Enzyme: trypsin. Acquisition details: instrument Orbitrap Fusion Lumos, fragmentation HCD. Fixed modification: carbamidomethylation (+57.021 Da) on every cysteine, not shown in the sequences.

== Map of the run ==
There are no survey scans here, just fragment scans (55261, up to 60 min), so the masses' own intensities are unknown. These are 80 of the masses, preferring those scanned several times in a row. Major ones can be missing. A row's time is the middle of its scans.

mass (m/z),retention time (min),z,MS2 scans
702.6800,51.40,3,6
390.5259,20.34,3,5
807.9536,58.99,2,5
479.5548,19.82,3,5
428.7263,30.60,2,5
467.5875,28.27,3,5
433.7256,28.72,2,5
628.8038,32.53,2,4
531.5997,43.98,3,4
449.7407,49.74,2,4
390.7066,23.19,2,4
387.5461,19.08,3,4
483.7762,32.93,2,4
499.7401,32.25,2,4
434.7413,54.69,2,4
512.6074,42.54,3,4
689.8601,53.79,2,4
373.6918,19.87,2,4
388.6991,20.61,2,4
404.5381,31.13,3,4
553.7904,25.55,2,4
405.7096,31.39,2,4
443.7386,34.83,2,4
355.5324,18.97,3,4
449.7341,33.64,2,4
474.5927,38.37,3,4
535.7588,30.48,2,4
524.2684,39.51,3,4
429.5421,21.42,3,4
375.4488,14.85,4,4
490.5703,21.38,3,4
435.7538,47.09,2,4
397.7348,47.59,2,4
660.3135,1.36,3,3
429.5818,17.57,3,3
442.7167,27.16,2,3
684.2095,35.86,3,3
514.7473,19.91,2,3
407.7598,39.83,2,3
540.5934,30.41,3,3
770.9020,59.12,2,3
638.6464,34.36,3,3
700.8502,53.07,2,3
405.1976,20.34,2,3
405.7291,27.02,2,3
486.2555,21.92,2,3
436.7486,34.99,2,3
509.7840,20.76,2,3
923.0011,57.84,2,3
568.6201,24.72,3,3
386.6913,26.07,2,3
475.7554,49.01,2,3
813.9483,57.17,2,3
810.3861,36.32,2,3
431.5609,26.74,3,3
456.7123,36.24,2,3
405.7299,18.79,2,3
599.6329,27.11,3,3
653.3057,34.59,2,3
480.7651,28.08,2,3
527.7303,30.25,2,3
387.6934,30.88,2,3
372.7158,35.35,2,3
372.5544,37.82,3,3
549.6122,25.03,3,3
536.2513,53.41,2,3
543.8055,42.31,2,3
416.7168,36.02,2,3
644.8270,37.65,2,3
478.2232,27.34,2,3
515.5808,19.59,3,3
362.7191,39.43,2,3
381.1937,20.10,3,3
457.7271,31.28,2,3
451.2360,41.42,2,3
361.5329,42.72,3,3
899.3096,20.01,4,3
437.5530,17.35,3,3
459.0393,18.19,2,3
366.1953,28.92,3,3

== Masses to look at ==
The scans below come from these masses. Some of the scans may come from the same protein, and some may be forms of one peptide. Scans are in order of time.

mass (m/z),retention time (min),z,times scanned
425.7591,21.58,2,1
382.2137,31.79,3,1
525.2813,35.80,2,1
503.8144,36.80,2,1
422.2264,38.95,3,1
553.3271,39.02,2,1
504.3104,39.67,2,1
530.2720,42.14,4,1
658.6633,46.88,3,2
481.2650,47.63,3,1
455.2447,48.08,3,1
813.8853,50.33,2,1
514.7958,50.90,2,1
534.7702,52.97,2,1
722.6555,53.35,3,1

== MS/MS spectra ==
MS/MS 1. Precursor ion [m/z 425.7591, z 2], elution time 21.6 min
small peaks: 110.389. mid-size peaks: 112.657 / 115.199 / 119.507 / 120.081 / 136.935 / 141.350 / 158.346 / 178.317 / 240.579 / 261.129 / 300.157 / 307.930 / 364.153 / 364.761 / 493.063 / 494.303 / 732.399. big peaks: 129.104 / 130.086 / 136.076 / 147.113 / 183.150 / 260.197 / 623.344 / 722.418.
Shortlist:
1. KVEAYLK	99%
Identified fragments: 147.113 y1+ +K; 260.197 y2+ +L; 494.303 y4+ +AY; 623.344 y5+ +E; 722.418 y6+ +V; 129.104 y1-H2O+; 130.086 y1-NH3+; 300.157 int(VEA); 364.153 int(EAY); 136.076 imm(Y)

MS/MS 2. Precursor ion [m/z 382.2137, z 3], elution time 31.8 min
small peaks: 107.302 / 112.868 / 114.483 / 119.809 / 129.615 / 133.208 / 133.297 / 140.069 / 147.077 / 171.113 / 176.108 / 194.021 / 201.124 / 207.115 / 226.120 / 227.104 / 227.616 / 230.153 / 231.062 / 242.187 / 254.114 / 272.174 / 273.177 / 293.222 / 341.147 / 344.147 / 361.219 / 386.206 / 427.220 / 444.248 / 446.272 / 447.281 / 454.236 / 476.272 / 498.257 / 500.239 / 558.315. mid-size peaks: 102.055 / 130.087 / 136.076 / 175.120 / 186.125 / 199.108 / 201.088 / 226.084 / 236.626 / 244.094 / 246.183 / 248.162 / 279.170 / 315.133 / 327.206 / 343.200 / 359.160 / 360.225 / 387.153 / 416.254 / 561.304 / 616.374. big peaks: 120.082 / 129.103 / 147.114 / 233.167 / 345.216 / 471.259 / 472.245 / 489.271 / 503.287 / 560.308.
Shortlist:
1. LKDDLAENVK	99%
Identified fragments: 147.114 y1+ +K; 246.183 y2+ +V; 360.225 y3+ +N; 489.271 y4+ +E; 560.308 y5+ +A; 242.187 b2+ +LK; 472.245 b4+ +DD; 236.626 b4++; 129.103 y1-H2O+; 130.087 y1-NH3+; 343.200 y3-NH3+; 471.259 y4-H2O+; 454.236 b4-H2O+; 444.248 a4+; 315.133 int(AEN); 344.147 int(DDL); 359.160 int(KDD); 102.055 imm(E)

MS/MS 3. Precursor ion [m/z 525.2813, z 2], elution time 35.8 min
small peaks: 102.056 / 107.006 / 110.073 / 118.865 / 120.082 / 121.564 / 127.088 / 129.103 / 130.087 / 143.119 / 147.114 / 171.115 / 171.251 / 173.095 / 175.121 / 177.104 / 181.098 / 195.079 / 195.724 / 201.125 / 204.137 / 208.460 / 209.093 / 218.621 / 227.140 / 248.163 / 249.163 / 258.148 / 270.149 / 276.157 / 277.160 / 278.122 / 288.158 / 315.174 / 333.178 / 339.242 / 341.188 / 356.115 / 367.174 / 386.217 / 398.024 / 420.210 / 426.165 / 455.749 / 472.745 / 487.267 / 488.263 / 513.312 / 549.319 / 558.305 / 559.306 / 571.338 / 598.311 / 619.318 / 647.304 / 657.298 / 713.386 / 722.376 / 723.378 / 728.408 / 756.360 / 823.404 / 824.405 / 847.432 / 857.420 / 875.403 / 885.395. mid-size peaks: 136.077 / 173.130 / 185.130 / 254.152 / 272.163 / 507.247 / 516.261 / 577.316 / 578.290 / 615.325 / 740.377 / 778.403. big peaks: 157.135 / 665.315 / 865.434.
Shortlist:
1. AISLSASSEGK	99%
Identified fragments: 147.114 y1+ +K; 204.137 y2+ +G; 333.178 y3+ +E; 420.210 y4+ +S; 507.247 y5+ +S; 578.290 y6+ +A; 665.315 y7+ +S; 778.403 y8+ +L; 865.434 y9+ +S; 185.130 b2+ +AI; 272.163 b3+ +S; 129.103 y1-H2O+; 130.087 y1-NH3+; 647.304 y7-H2O+; 847.432 y9-H2O+; 254.152 b3-H2O+; 157.135 a2+; 173.130 int(IS-CO); 201.125 int(IS); 270.149 int(SLS-H2O); 288.158 int(SLS); 102.056 imm(E)

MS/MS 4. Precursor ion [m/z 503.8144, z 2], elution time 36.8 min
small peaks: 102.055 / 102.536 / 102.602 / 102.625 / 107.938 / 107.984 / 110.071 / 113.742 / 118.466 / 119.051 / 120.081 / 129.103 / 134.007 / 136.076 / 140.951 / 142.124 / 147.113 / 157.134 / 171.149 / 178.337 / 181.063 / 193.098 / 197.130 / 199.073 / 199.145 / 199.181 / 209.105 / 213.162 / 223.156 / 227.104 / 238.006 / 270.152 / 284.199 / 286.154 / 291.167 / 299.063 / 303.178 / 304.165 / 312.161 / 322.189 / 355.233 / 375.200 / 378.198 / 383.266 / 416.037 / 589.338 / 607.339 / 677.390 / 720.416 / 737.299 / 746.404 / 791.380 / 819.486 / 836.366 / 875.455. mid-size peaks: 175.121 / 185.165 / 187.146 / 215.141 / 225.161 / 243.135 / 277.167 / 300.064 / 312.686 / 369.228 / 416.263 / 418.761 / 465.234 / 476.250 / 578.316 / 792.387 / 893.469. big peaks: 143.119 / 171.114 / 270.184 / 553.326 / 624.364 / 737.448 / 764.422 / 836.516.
Shortlist:
1. AVVLAHIQR	99%
Identified fragments: 175.121 y1+ +R; 303.178 y2+ +Q; 416.263 y3+ +I; 553.326 y4+ +H; 277.167 y4++; 624.364 y5+ +A; 312.686 y5++; 737.448 y6+ +L; 369.228 y6++; 836.516 y7+ +V; 418.761 y7++; 171.114 b2+ +AV; 270.184 b3+ +V; 383.266 b4+ +L; 286.154 y2-NH3+; 607.339 y5-NH3+; 720.416 y6-NH3+; 819.486 y7-NH3+; 143.119 a2+; 171.149 int(VV-CO); 185.165 int(VL-CO); 199.145 int(VV); 209.105 int(AH); 213.162 int(VL); 284.199 int(VLA); 322.189 int(LAH); 110.071 imm(H)

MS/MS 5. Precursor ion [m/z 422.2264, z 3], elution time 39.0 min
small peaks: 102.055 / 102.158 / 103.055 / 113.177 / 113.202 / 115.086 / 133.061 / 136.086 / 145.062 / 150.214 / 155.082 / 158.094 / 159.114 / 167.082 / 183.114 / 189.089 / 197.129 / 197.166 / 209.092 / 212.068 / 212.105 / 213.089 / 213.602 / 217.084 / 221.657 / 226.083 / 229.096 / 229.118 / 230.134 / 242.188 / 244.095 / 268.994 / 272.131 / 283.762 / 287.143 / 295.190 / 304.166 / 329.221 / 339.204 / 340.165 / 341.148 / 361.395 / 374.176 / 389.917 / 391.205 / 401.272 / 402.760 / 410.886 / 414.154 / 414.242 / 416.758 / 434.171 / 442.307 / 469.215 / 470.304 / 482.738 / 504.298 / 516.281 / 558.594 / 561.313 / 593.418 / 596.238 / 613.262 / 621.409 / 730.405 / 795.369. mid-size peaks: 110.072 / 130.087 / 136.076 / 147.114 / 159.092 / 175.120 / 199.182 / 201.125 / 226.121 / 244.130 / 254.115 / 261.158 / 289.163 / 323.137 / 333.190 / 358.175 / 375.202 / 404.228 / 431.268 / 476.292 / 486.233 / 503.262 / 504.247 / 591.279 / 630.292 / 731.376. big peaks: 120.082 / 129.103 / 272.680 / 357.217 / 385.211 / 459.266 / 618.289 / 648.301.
Shortlist:
1. IKDIFGSENNK	99%
Identified fragments: 147.114 y1+ +K; 261.158 y2+ +N; 375.202 y3+ +N; 504.247 y4+ +E; 591.279 y5+ +S; 648.301 y6+ +G; 795.369 y7+ +F; 242.188 b2+ +IK; 357.217 b3+ +D; 470.304 b4+ +I; 129.103 y1-H2O+; 130.087 y1-NH3+; 244.130 y2-NH3+; 358.175 y3-NH3+; 486.233 y4-H2O+; 630.292 y6-H2O+; 339.204 b3-H2O+; 329.221 a3+; 442.307 a4+; 102.055 imm(E); 120.082 imm(F)

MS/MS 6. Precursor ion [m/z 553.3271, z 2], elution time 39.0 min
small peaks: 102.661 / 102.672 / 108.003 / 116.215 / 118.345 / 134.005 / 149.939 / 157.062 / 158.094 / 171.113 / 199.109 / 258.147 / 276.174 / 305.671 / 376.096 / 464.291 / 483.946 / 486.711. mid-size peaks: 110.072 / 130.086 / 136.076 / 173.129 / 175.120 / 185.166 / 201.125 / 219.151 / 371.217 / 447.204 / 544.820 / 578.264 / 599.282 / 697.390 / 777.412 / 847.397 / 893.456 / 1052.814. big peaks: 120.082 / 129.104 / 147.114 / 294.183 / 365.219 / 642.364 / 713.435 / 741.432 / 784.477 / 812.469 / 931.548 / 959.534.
Shortlist:
1. RTTPSVVAFK	90%
Identified fragments: 147.114 y1+ +K; 294.183 y2+ +F; 365.219 y3+ +A; 464.291 y4+ +V; 642.364 b6+; 741.432 b7+ +V; 371.217 b7++; 812.469 b8+ +A; 959.534 b9+ +F; 129.104 y1-H2O+; 130.086 y1-NH3+; 276.174 y2-H2O+; 713.435 a7+; 784.477 a8+; 931.548 a9+; 544.820 parent-NH3++; 171.113 int(VA); 199.109 int(TP); 120.082 imm(F)

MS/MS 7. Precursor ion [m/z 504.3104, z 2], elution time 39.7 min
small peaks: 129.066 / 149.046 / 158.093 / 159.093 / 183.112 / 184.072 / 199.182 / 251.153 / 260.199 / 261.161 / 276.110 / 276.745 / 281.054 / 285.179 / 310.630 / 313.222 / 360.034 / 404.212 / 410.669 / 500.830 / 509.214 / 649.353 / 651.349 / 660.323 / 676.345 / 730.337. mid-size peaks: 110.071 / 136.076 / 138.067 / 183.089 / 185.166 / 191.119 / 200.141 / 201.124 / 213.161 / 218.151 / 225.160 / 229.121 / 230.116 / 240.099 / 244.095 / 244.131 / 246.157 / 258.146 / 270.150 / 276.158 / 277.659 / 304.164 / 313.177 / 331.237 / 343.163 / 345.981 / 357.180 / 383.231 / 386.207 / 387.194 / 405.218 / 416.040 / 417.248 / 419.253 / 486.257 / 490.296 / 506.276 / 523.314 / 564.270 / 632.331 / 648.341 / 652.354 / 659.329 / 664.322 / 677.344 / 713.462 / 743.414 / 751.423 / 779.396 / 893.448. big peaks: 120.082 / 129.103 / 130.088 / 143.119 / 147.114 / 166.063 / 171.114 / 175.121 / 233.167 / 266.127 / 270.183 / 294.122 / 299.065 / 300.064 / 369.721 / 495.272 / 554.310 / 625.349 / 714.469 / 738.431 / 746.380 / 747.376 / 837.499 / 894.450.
Compared with scan 4, this peptide measures about 0.99 Da heavier. Recurring here: scan 4's b2+, b3+ and y1+. Moved by the same mass, divided by the ion's charge: scan 4's y2+ to 304.164, y3+ to 417.248, y4+ to 554.310, y4++ to 277.659, y5+ to 625.349.
Shortlist:
1. AVVLAHIQ[Deamidated]R	99%
Identified fragments: 175.121 y1+ +R; 304.164 y2+ +Q[Deamidated]; 417.248 y3+ +I; 554.310 y4+ +H; 277.659 y4++; 625.349 y5+ +A; 313.177 y5++; 738.431 y6+ +L; 369.721 y6++; 837.499 y7+ +V; 419.253 y7++; 171.114 b2+ +AV; 270.183 b3+ +V; 158.093 y1-NH3+; 143.119 a2+; 110.071 imm(H)

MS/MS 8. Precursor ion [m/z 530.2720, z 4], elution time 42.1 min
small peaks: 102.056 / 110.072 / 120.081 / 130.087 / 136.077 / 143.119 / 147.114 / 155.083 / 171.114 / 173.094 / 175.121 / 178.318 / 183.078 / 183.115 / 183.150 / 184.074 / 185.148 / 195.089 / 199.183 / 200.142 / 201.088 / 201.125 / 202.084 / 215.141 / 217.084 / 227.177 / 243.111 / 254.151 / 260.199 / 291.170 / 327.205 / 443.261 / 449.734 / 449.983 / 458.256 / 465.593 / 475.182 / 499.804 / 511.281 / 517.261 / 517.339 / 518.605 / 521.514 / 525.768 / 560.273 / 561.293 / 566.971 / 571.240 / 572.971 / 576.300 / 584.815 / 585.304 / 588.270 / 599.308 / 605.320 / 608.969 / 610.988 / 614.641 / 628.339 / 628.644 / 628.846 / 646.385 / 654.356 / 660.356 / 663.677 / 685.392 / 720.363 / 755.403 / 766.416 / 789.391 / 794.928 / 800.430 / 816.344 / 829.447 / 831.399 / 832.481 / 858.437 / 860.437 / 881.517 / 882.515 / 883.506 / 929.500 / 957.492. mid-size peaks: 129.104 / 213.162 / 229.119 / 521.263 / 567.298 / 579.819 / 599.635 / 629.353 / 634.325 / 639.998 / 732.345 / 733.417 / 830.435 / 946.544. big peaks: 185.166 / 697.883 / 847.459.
Shortlist:
1. EASNQGHHVCILTGRPWR	99%
Identified fragments: 175.121 y1+ +R; 458.256 y3+ +PW; 443.261 y7++; 499.804 y8++ +I; 579.819 y9++ +C; 629.353 y10++ +V; 697.883 y11++ +H; 465.593 y11+++; 766.416 y12++ +H; 511.281 y12+++; 794.928 y13++ +G; 572.971 y14+++ +Q; 610.988 y15+++ +N; 639.998 y16+++ +S; 663.677 y17+++ +A; 201.088 b2+ +EA; 654.356 y5-NH3+; 755.403 y6-NH3+; 183.078 b2-H2O+; 102.056 a1+; 173.094 a2+; 525.768 parent-H2O++++; 110.072 imm(H)

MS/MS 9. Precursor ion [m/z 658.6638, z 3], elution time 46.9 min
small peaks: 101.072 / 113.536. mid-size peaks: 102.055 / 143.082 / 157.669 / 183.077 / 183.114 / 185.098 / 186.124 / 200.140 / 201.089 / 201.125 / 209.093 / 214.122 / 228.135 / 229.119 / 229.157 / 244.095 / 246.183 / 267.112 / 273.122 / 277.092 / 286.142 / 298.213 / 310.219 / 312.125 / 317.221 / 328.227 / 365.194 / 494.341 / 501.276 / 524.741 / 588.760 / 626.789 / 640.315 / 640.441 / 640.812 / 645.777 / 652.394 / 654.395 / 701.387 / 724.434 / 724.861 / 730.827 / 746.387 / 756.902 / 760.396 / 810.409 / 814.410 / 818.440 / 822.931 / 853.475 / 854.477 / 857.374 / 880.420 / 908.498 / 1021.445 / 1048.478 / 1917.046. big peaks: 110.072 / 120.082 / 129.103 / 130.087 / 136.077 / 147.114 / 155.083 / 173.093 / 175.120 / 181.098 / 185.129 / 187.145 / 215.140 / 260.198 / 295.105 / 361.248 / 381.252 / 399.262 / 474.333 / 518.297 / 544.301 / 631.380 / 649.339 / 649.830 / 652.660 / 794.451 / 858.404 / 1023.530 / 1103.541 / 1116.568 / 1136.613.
Shortlist:
1. EAEN[Deamidated]QHKLDNYINSAVK	70%
2. EAENQ[Deamidated]HKLDNYINSAVK	20%
Identified fragments for the first candidate: 147.114 y1+ +K; 246.183 y2+ +V; 317.221 y3+ +A; 518.297 y5+ +NS; 631.380 y6+ +I; 794.451 y7+ +Y; 908.498 y8+ +N; 1023.530 y9+ +D; 1136.613 y10+ +L; 701.387 y12++ +HK; 822.931 y14++ +N[Deamidated]Q; 201.089 b2+ +EA; 129.103 y1-H2O+; 130.087 y1-NH3+; 229.157 y2-NH3+; 501.276 y5-NH3+; 756.902 y13-NH3++; 814.410 y14-NH3++; 183.077 b2-H2O+; 312.125 b3-H2O+; 1048.478 b9-H2O+; 524.741 b9-H2O++; 102.055 a1+; 173.093 a2+; 652.660 parent-H2O+++; 273.122 int(NSA); 101.072 imm(Q); 110.072 imm(H); 136.077 imm(Y)

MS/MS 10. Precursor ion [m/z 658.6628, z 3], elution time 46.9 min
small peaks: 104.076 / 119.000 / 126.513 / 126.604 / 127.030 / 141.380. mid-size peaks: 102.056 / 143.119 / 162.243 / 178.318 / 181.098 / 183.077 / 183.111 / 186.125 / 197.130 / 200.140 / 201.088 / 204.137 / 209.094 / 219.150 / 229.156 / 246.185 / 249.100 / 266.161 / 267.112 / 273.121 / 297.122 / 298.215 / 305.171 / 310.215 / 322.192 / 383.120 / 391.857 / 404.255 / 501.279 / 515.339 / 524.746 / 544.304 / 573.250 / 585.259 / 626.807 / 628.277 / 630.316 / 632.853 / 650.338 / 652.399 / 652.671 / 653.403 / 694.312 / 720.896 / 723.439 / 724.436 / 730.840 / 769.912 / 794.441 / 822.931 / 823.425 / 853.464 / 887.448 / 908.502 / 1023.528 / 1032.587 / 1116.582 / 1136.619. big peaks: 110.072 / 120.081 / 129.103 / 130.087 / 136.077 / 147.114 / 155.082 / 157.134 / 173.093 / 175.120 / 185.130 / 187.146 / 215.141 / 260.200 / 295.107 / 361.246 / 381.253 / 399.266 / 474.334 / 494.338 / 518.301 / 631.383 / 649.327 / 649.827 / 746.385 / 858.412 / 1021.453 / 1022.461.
Shortlist:
1. EAEN[Deamidated]QHKLDNYINSAVK	75%
2. EAENQ[Deamidated]HKLDNYINSAVK	15%
Identified fragments for the first candidate: 147.114 y1+ +K; 246.185 y2+ +V; 404.255 y4+ +SA; 518.301 y5+ +N; 631.383 y6+ +I; 794.441 y7+ +Y; 908.502 y8+ +N; 1023.528 y9+ +D; 1136.619 y10+ +L; 632.853 y11++ +K; 822.931 y14++ +N[Deamidated]QH; 887.448 y15++ +E; 201.088 b2+ +EA; 129.103 y1-H2O+; 130.087 y1-NH3+; 229.156 y2-NH3+; 501.279 y5-NH3+; 183.077 b2-H2O+; 524.746 b9-H2O++; 102.056 a1+; 173.093 a2+; 652.671 parent-H2O+++; 273.121 int(NSA); 110.072 imm(H); 136.077 imm(Y)

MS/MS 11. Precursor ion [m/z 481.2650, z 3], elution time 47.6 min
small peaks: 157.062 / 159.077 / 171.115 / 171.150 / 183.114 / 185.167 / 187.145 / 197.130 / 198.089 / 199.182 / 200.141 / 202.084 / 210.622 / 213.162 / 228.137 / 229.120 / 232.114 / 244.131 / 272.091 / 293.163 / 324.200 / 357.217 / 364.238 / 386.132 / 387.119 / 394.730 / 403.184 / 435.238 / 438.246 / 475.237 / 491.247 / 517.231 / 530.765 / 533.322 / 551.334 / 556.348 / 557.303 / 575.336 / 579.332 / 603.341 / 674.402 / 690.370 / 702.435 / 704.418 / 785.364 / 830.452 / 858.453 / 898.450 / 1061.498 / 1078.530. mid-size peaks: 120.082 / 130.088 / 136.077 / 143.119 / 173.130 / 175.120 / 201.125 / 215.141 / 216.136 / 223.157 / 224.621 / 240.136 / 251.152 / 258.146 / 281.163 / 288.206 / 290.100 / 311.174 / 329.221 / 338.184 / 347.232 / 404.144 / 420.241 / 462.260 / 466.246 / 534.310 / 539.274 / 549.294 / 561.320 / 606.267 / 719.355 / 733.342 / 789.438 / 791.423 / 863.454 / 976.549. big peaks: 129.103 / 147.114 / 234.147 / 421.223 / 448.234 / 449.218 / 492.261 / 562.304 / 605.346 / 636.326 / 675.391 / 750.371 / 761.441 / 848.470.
Shortlist:
1. QSIHLLNSSDISK	99%
Identified fragments: 147.114 y1+ +K; 234.147 y2+ +S; 347.232 y3+ +I; 462.260 y4+ +D; 549.294 y5+ +S; 636.326 y6+ +S; 750.371 y7+ +N; 863.454 y8+ +L; 976.549 y9+ +L; 557.303 y10++ +H; 466.246 b4+; 579.332 b5+ +L; 129.103 y1-H2O+; 130.088 y1-NH3+; 216.136 y2-H2O+; 329.221 y3-H2O+; 733.342 y7-NH3+; 198.089 b2-H2O+; 311.174 b3-H2O+; 448.234 b4-H2O+; 449.218 b4-NH3+; 224.621 b4-H2O++; 561.320 b5-H2O+; 562.304 b5-NH3+; 281.163 b5-H2O++; 674.402 b6-H2O+; 675.391 b6-NH3+; 789.438 b7-NH3+; 394.730 b7-H2O++; 438.246 b8-H2O++; 1078.530 b10-NH3+; 539.274 b10-H2O++; 551.334 a5+; 200.141 int(LN-CO); 202.084 int(NS); 223.157 int(IH-CO); 228.137 int(LN); 229.120 int(DI); 251.152 int(IH); 272.091 int(SSD-H2O); 290.100 int(SSD); 364.238 int(IHL); 403.184 int(SSDI); 404.144 int(NSSD)
Another precursor seems to contribute: ISGVIGPYR [z=2] - 175.120 y1+; 201.125 b2+; 258.146 b3+; 338.184 y2+; 357.217 b4+; 435.238 y3+; 492.261 y4+; 605.346 y5+; 704.418 y6+; 761.441 y7+; 848.470 y8+

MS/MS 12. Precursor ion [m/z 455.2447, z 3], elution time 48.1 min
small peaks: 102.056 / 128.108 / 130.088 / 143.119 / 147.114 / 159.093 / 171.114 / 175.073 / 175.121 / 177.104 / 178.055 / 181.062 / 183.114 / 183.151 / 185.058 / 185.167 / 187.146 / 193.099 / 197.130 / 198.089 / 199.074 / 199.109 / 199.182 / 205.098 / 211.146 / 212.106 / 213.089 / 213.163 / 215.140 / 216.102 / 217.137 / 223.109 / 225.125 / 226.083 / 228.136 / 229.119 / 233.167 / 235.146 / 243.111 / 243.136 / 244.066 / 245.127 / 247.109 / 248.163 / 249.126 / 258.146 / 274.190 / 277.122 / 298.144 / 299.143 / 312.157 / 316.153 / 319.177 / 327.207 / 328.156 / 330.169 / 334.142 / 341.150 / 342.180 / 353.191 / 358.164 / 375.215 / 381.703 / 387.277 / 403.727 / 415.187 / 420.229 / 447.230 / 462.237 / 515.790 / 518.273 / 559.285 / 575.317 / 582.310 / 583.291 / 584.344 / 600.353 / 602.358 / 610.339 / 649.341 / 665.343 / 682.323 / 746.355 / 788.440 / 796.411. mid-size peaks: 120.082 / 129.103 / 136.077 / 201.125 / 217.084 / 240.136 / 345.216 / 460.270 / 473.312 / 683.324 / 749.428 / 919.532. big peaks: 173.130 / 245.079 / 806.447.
Shortlist:
1. SLDEIGFEKPTK	99%
Identified fragments: 147.114 y1+ +K; 248.163 y2+ +T; 345.216 y3+ +P; 473.312 y4+ +K; 602.358 y5+ +E; 749.428 y6+ +F; 375.215 y6++; 806.447 y7+ +G; 403.727 y7++; 919.532 y8+ +I; 460.270 y8++; 582.310 y10++ +DE; 201.125 b2+ +SL; 316.153 b3+ +D; 129.103 y1-H2O+; 130.088 y1-NH3+; 327.207 y3-H2O+; 584.344 y5-H2O+; 788.440 y7-H2O+; 515.790 y9-H2O++; 183.114 b2-H2O+; 298.144 b3-H2O+; 173.130 a2+; 143.119 int(IG-CO); 171.114 int(IG); 177.104 int(GF-CO); 199.109 int(PT); 205.098 int(GF); 215.140 int(EI-CO); 217.084 int(DE-CO); 225.125 int(EI-H2O); 229.119 int(LD); 240.136 int(EK-H2O); 243.136 int(EI); 245.079 int(DE); 249.126 int(FE-CO); 258.146 int(EK); 277.122 int(FE); 334.142 int(GFE); 358.164 int(LDE); 415.187 int(DEIG); 447.230 int(EIGF); 462.237 int(GFEK); 102.056 imm(E); 120.082 imm(F)

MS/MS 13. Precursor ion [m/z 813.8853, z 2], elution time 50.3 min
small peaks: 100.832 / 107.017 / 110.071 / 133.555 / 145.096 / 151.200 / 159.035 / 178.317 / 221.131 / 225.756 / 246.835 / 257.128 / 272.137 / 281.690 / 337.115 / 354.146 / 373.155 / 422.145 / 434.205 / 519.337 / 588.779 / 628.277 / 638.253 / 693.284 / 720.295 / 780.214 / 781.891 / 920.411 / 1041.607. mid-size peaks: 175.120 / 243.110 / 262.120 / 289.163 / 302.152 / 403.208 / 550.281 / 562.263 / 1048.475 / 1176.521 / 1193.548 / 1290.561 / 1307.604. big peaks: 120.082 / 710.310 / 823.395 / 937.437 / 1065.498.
Shortlist:
1. ATFNQQNICFNNR	99%
Identified fragments: 175.120 y1+ +R; 289.163 y2+ +N; 403.208 y3+ +N; 550.281 y4+ +F; 710.310 y5+ +C; 823.395 y6+ +I; 937.437 y7+ +N; 1065.498 y8+ +Q; 1193.548 y9+ +Q; 1307.604 y10+ +N; 434.205 b4+; 562.263 b5+ +Q; 272.137 y2-NH3+; 693.284 y5-NH3+; 920.411 y7-NH3+; 1048.475 y8-NH3+; 1176.521 y9-NH3+; 588.779 y9-NH3++; 1290.561 y10-NH3+; 302.152 b3-H2O+; 145.096 a2+; 243.110 int(NQ); 257.128 int(QQ); 262.120 int(FN); 120.082 imm(F)

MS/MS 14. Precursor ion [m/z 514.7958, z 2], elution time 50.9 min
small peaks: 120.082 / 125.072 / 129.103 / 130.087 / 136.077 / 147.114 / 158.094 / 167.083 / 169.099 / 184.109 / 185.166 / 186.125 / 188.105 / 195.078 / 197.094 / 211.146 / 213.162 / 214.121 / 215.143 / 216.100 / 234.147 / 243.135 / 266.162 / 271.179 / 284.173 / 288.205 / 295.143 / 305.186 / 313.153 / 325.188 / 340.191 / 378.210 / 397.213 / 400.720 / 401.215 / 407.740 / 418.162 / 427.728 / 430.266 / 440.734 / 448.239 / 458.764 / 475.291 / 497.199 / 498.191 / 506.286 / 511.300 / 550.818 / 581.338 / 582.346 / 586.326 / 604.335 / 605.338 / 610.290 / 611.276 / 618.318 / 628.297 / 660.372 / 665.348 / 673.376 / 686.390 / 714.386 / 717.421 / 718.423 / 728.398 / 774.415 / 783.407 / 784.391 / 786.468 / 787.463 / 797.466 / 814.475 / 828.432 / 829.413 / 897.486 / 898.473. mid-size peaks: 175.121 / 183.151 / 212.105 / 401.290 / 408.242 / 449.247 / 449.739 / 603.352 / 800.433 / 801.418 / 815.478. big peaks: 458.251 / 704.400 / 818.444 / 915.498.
Shortlist:
1. LPNTSDIIR	99%
Identified fragments: 175.121 y1+ +R; 288.205 y2+ +I; 401.290 y3+ +I; 603.352 y5+ +SD; 704.400 y6+ +T; 818.444 y7+ +N; 915.498 y8+ +P; 458.251 y8++; 211.146 b2+ +LP; 325.188 b3+ +N; 628.297 b6+ +TSD; 158.094 y1-NH3+; 271.179 y2-NH3+; 586.326 y5-NH3+; 686.390 y6-H2O+; 800.433 y7-H2O+; 801.418 y7-NH3+; 400.720 y7-H2O++; 401.215 y7-NH3++; 897.486 y8-H2O+; 898.473 y8-NH3+; 449.247 y8-H2O++; 449.739 y8-NH3++; 610.290 b6-H2O+; 611.276 b6-NH3+; 183.151 a2+; 506.286 parent-NH3++; 184.109 int(PN-CO); 188.105 int(NT-CO); 212.105 int(PN); 216.100 int(NT); 295.143 int(PNT-H2O); 313.153 int(PNT); 418.162 int(NTSD)

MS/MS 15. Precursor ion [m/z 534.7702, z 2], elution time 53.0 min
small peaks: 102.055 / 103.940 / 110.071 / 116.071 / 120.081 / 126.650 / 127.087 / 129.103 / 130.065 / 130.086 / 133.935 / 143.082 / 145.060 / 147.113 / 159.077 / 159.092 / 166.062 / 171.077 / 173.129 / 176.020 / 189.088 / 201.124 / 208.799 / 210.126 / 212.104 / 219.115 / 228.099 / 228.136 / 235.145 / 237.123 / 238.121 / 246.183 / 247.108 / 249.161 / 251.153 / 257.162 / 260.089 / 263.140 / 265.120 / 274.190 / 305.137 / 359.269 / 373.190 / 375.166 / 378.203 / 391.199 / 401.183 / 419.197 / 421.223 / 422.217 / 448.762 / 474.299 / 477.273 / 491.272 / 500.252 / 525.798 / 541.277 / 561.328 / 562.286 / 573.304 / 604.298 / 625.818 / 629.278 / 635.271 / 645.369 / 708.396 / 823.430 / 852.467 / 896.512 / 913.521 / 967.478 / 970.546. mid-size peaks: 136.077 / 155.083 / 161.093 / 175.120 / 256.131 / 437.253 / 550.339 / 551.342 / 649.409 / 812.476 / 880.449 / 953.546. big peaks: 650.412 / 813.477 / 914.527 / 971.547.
Shortlist:
1. TSGDFSDLVK	90%
Identified fragments: 147.113 y1+ +K; 246.183 y2+ +V; 359.269 y3+ +L; 474.299 y4+ +D; 561.328 y5+ +S; 708.396 y6+ +F; 823.430 y7+ +D; 880.449 y8+ +G; 967.478 y9+ +S; 189.088 b2+ +TS; 129.103 y1-H2O+; 130.086 y1-NH3+; 171.077 b2-H2O+; 228.099 b3-H2O+; 161.093 a2+; 120.081 imm(F)

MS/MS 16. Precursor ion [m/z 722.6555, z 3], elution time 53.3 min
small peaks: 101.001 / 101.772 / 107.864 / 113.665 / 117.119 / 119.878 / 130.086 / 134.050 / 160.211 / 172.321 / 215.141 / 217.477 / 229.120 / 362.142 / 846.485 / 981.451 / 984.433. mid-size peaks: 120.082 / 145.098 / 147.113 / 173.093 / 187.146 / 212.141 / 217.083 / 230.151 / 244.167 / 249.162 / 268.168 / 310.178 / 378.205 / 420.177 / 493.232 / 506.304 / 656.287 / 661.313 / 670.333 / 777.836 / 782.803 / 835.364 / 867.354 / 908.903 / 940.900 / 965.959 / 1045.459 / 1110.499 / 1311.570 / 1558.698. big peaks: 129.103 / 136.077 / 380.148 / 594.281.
Shortlist:
1. ATLFDGSYHEVDSSEM[Oxidation]AYK	90%
Identified fragments: 147.113 y1+ +K; 310.178 y2+ +Y; 1045.459 y9+; 1311.570 y11+ +HE; 656.287 y11++; 867.354 y15++; 940.900 y16++ +F; 173.093 b2+ +AT; 129.103 y1-H2O+; 130.086 y1-NH3+; 1110.499 y10-CH4SO+; 268.168 b3-H2O+; 145.098 a2+; 120.082 imm(F); 136.077 imm(Y)

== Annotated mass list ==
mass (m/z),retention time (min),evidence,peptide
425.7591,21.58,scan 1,KVEAYLK
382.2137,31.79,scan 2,LKDDLAENVK
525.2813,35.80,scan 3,AISLSASSEGK
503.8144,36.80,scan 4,AVVLAHIQR
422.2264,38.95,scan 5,IKDIFGSENNK
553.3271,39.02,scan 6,RTTPSVVAFK
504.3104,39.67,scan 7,AVVLAHIQ[Deamidated]R
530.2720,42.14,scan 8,EASNQGHHVCILTGRPWR
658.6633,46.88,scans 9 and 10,EAEN[Deamidated]QHKLDNYINSAVK (uncertain)
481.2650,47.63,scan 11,QSIHLLNSSDISK
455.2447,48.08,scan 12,SLDEIGFEKPTK
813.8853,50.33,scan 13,ATFNQQNICFNNR
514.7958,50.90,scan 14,LPNTSDIIR
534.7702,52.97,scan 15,TSGDFSDLVK
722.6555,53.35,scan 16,ATLFDGSYHEVDSSEM[Oxidation]AYK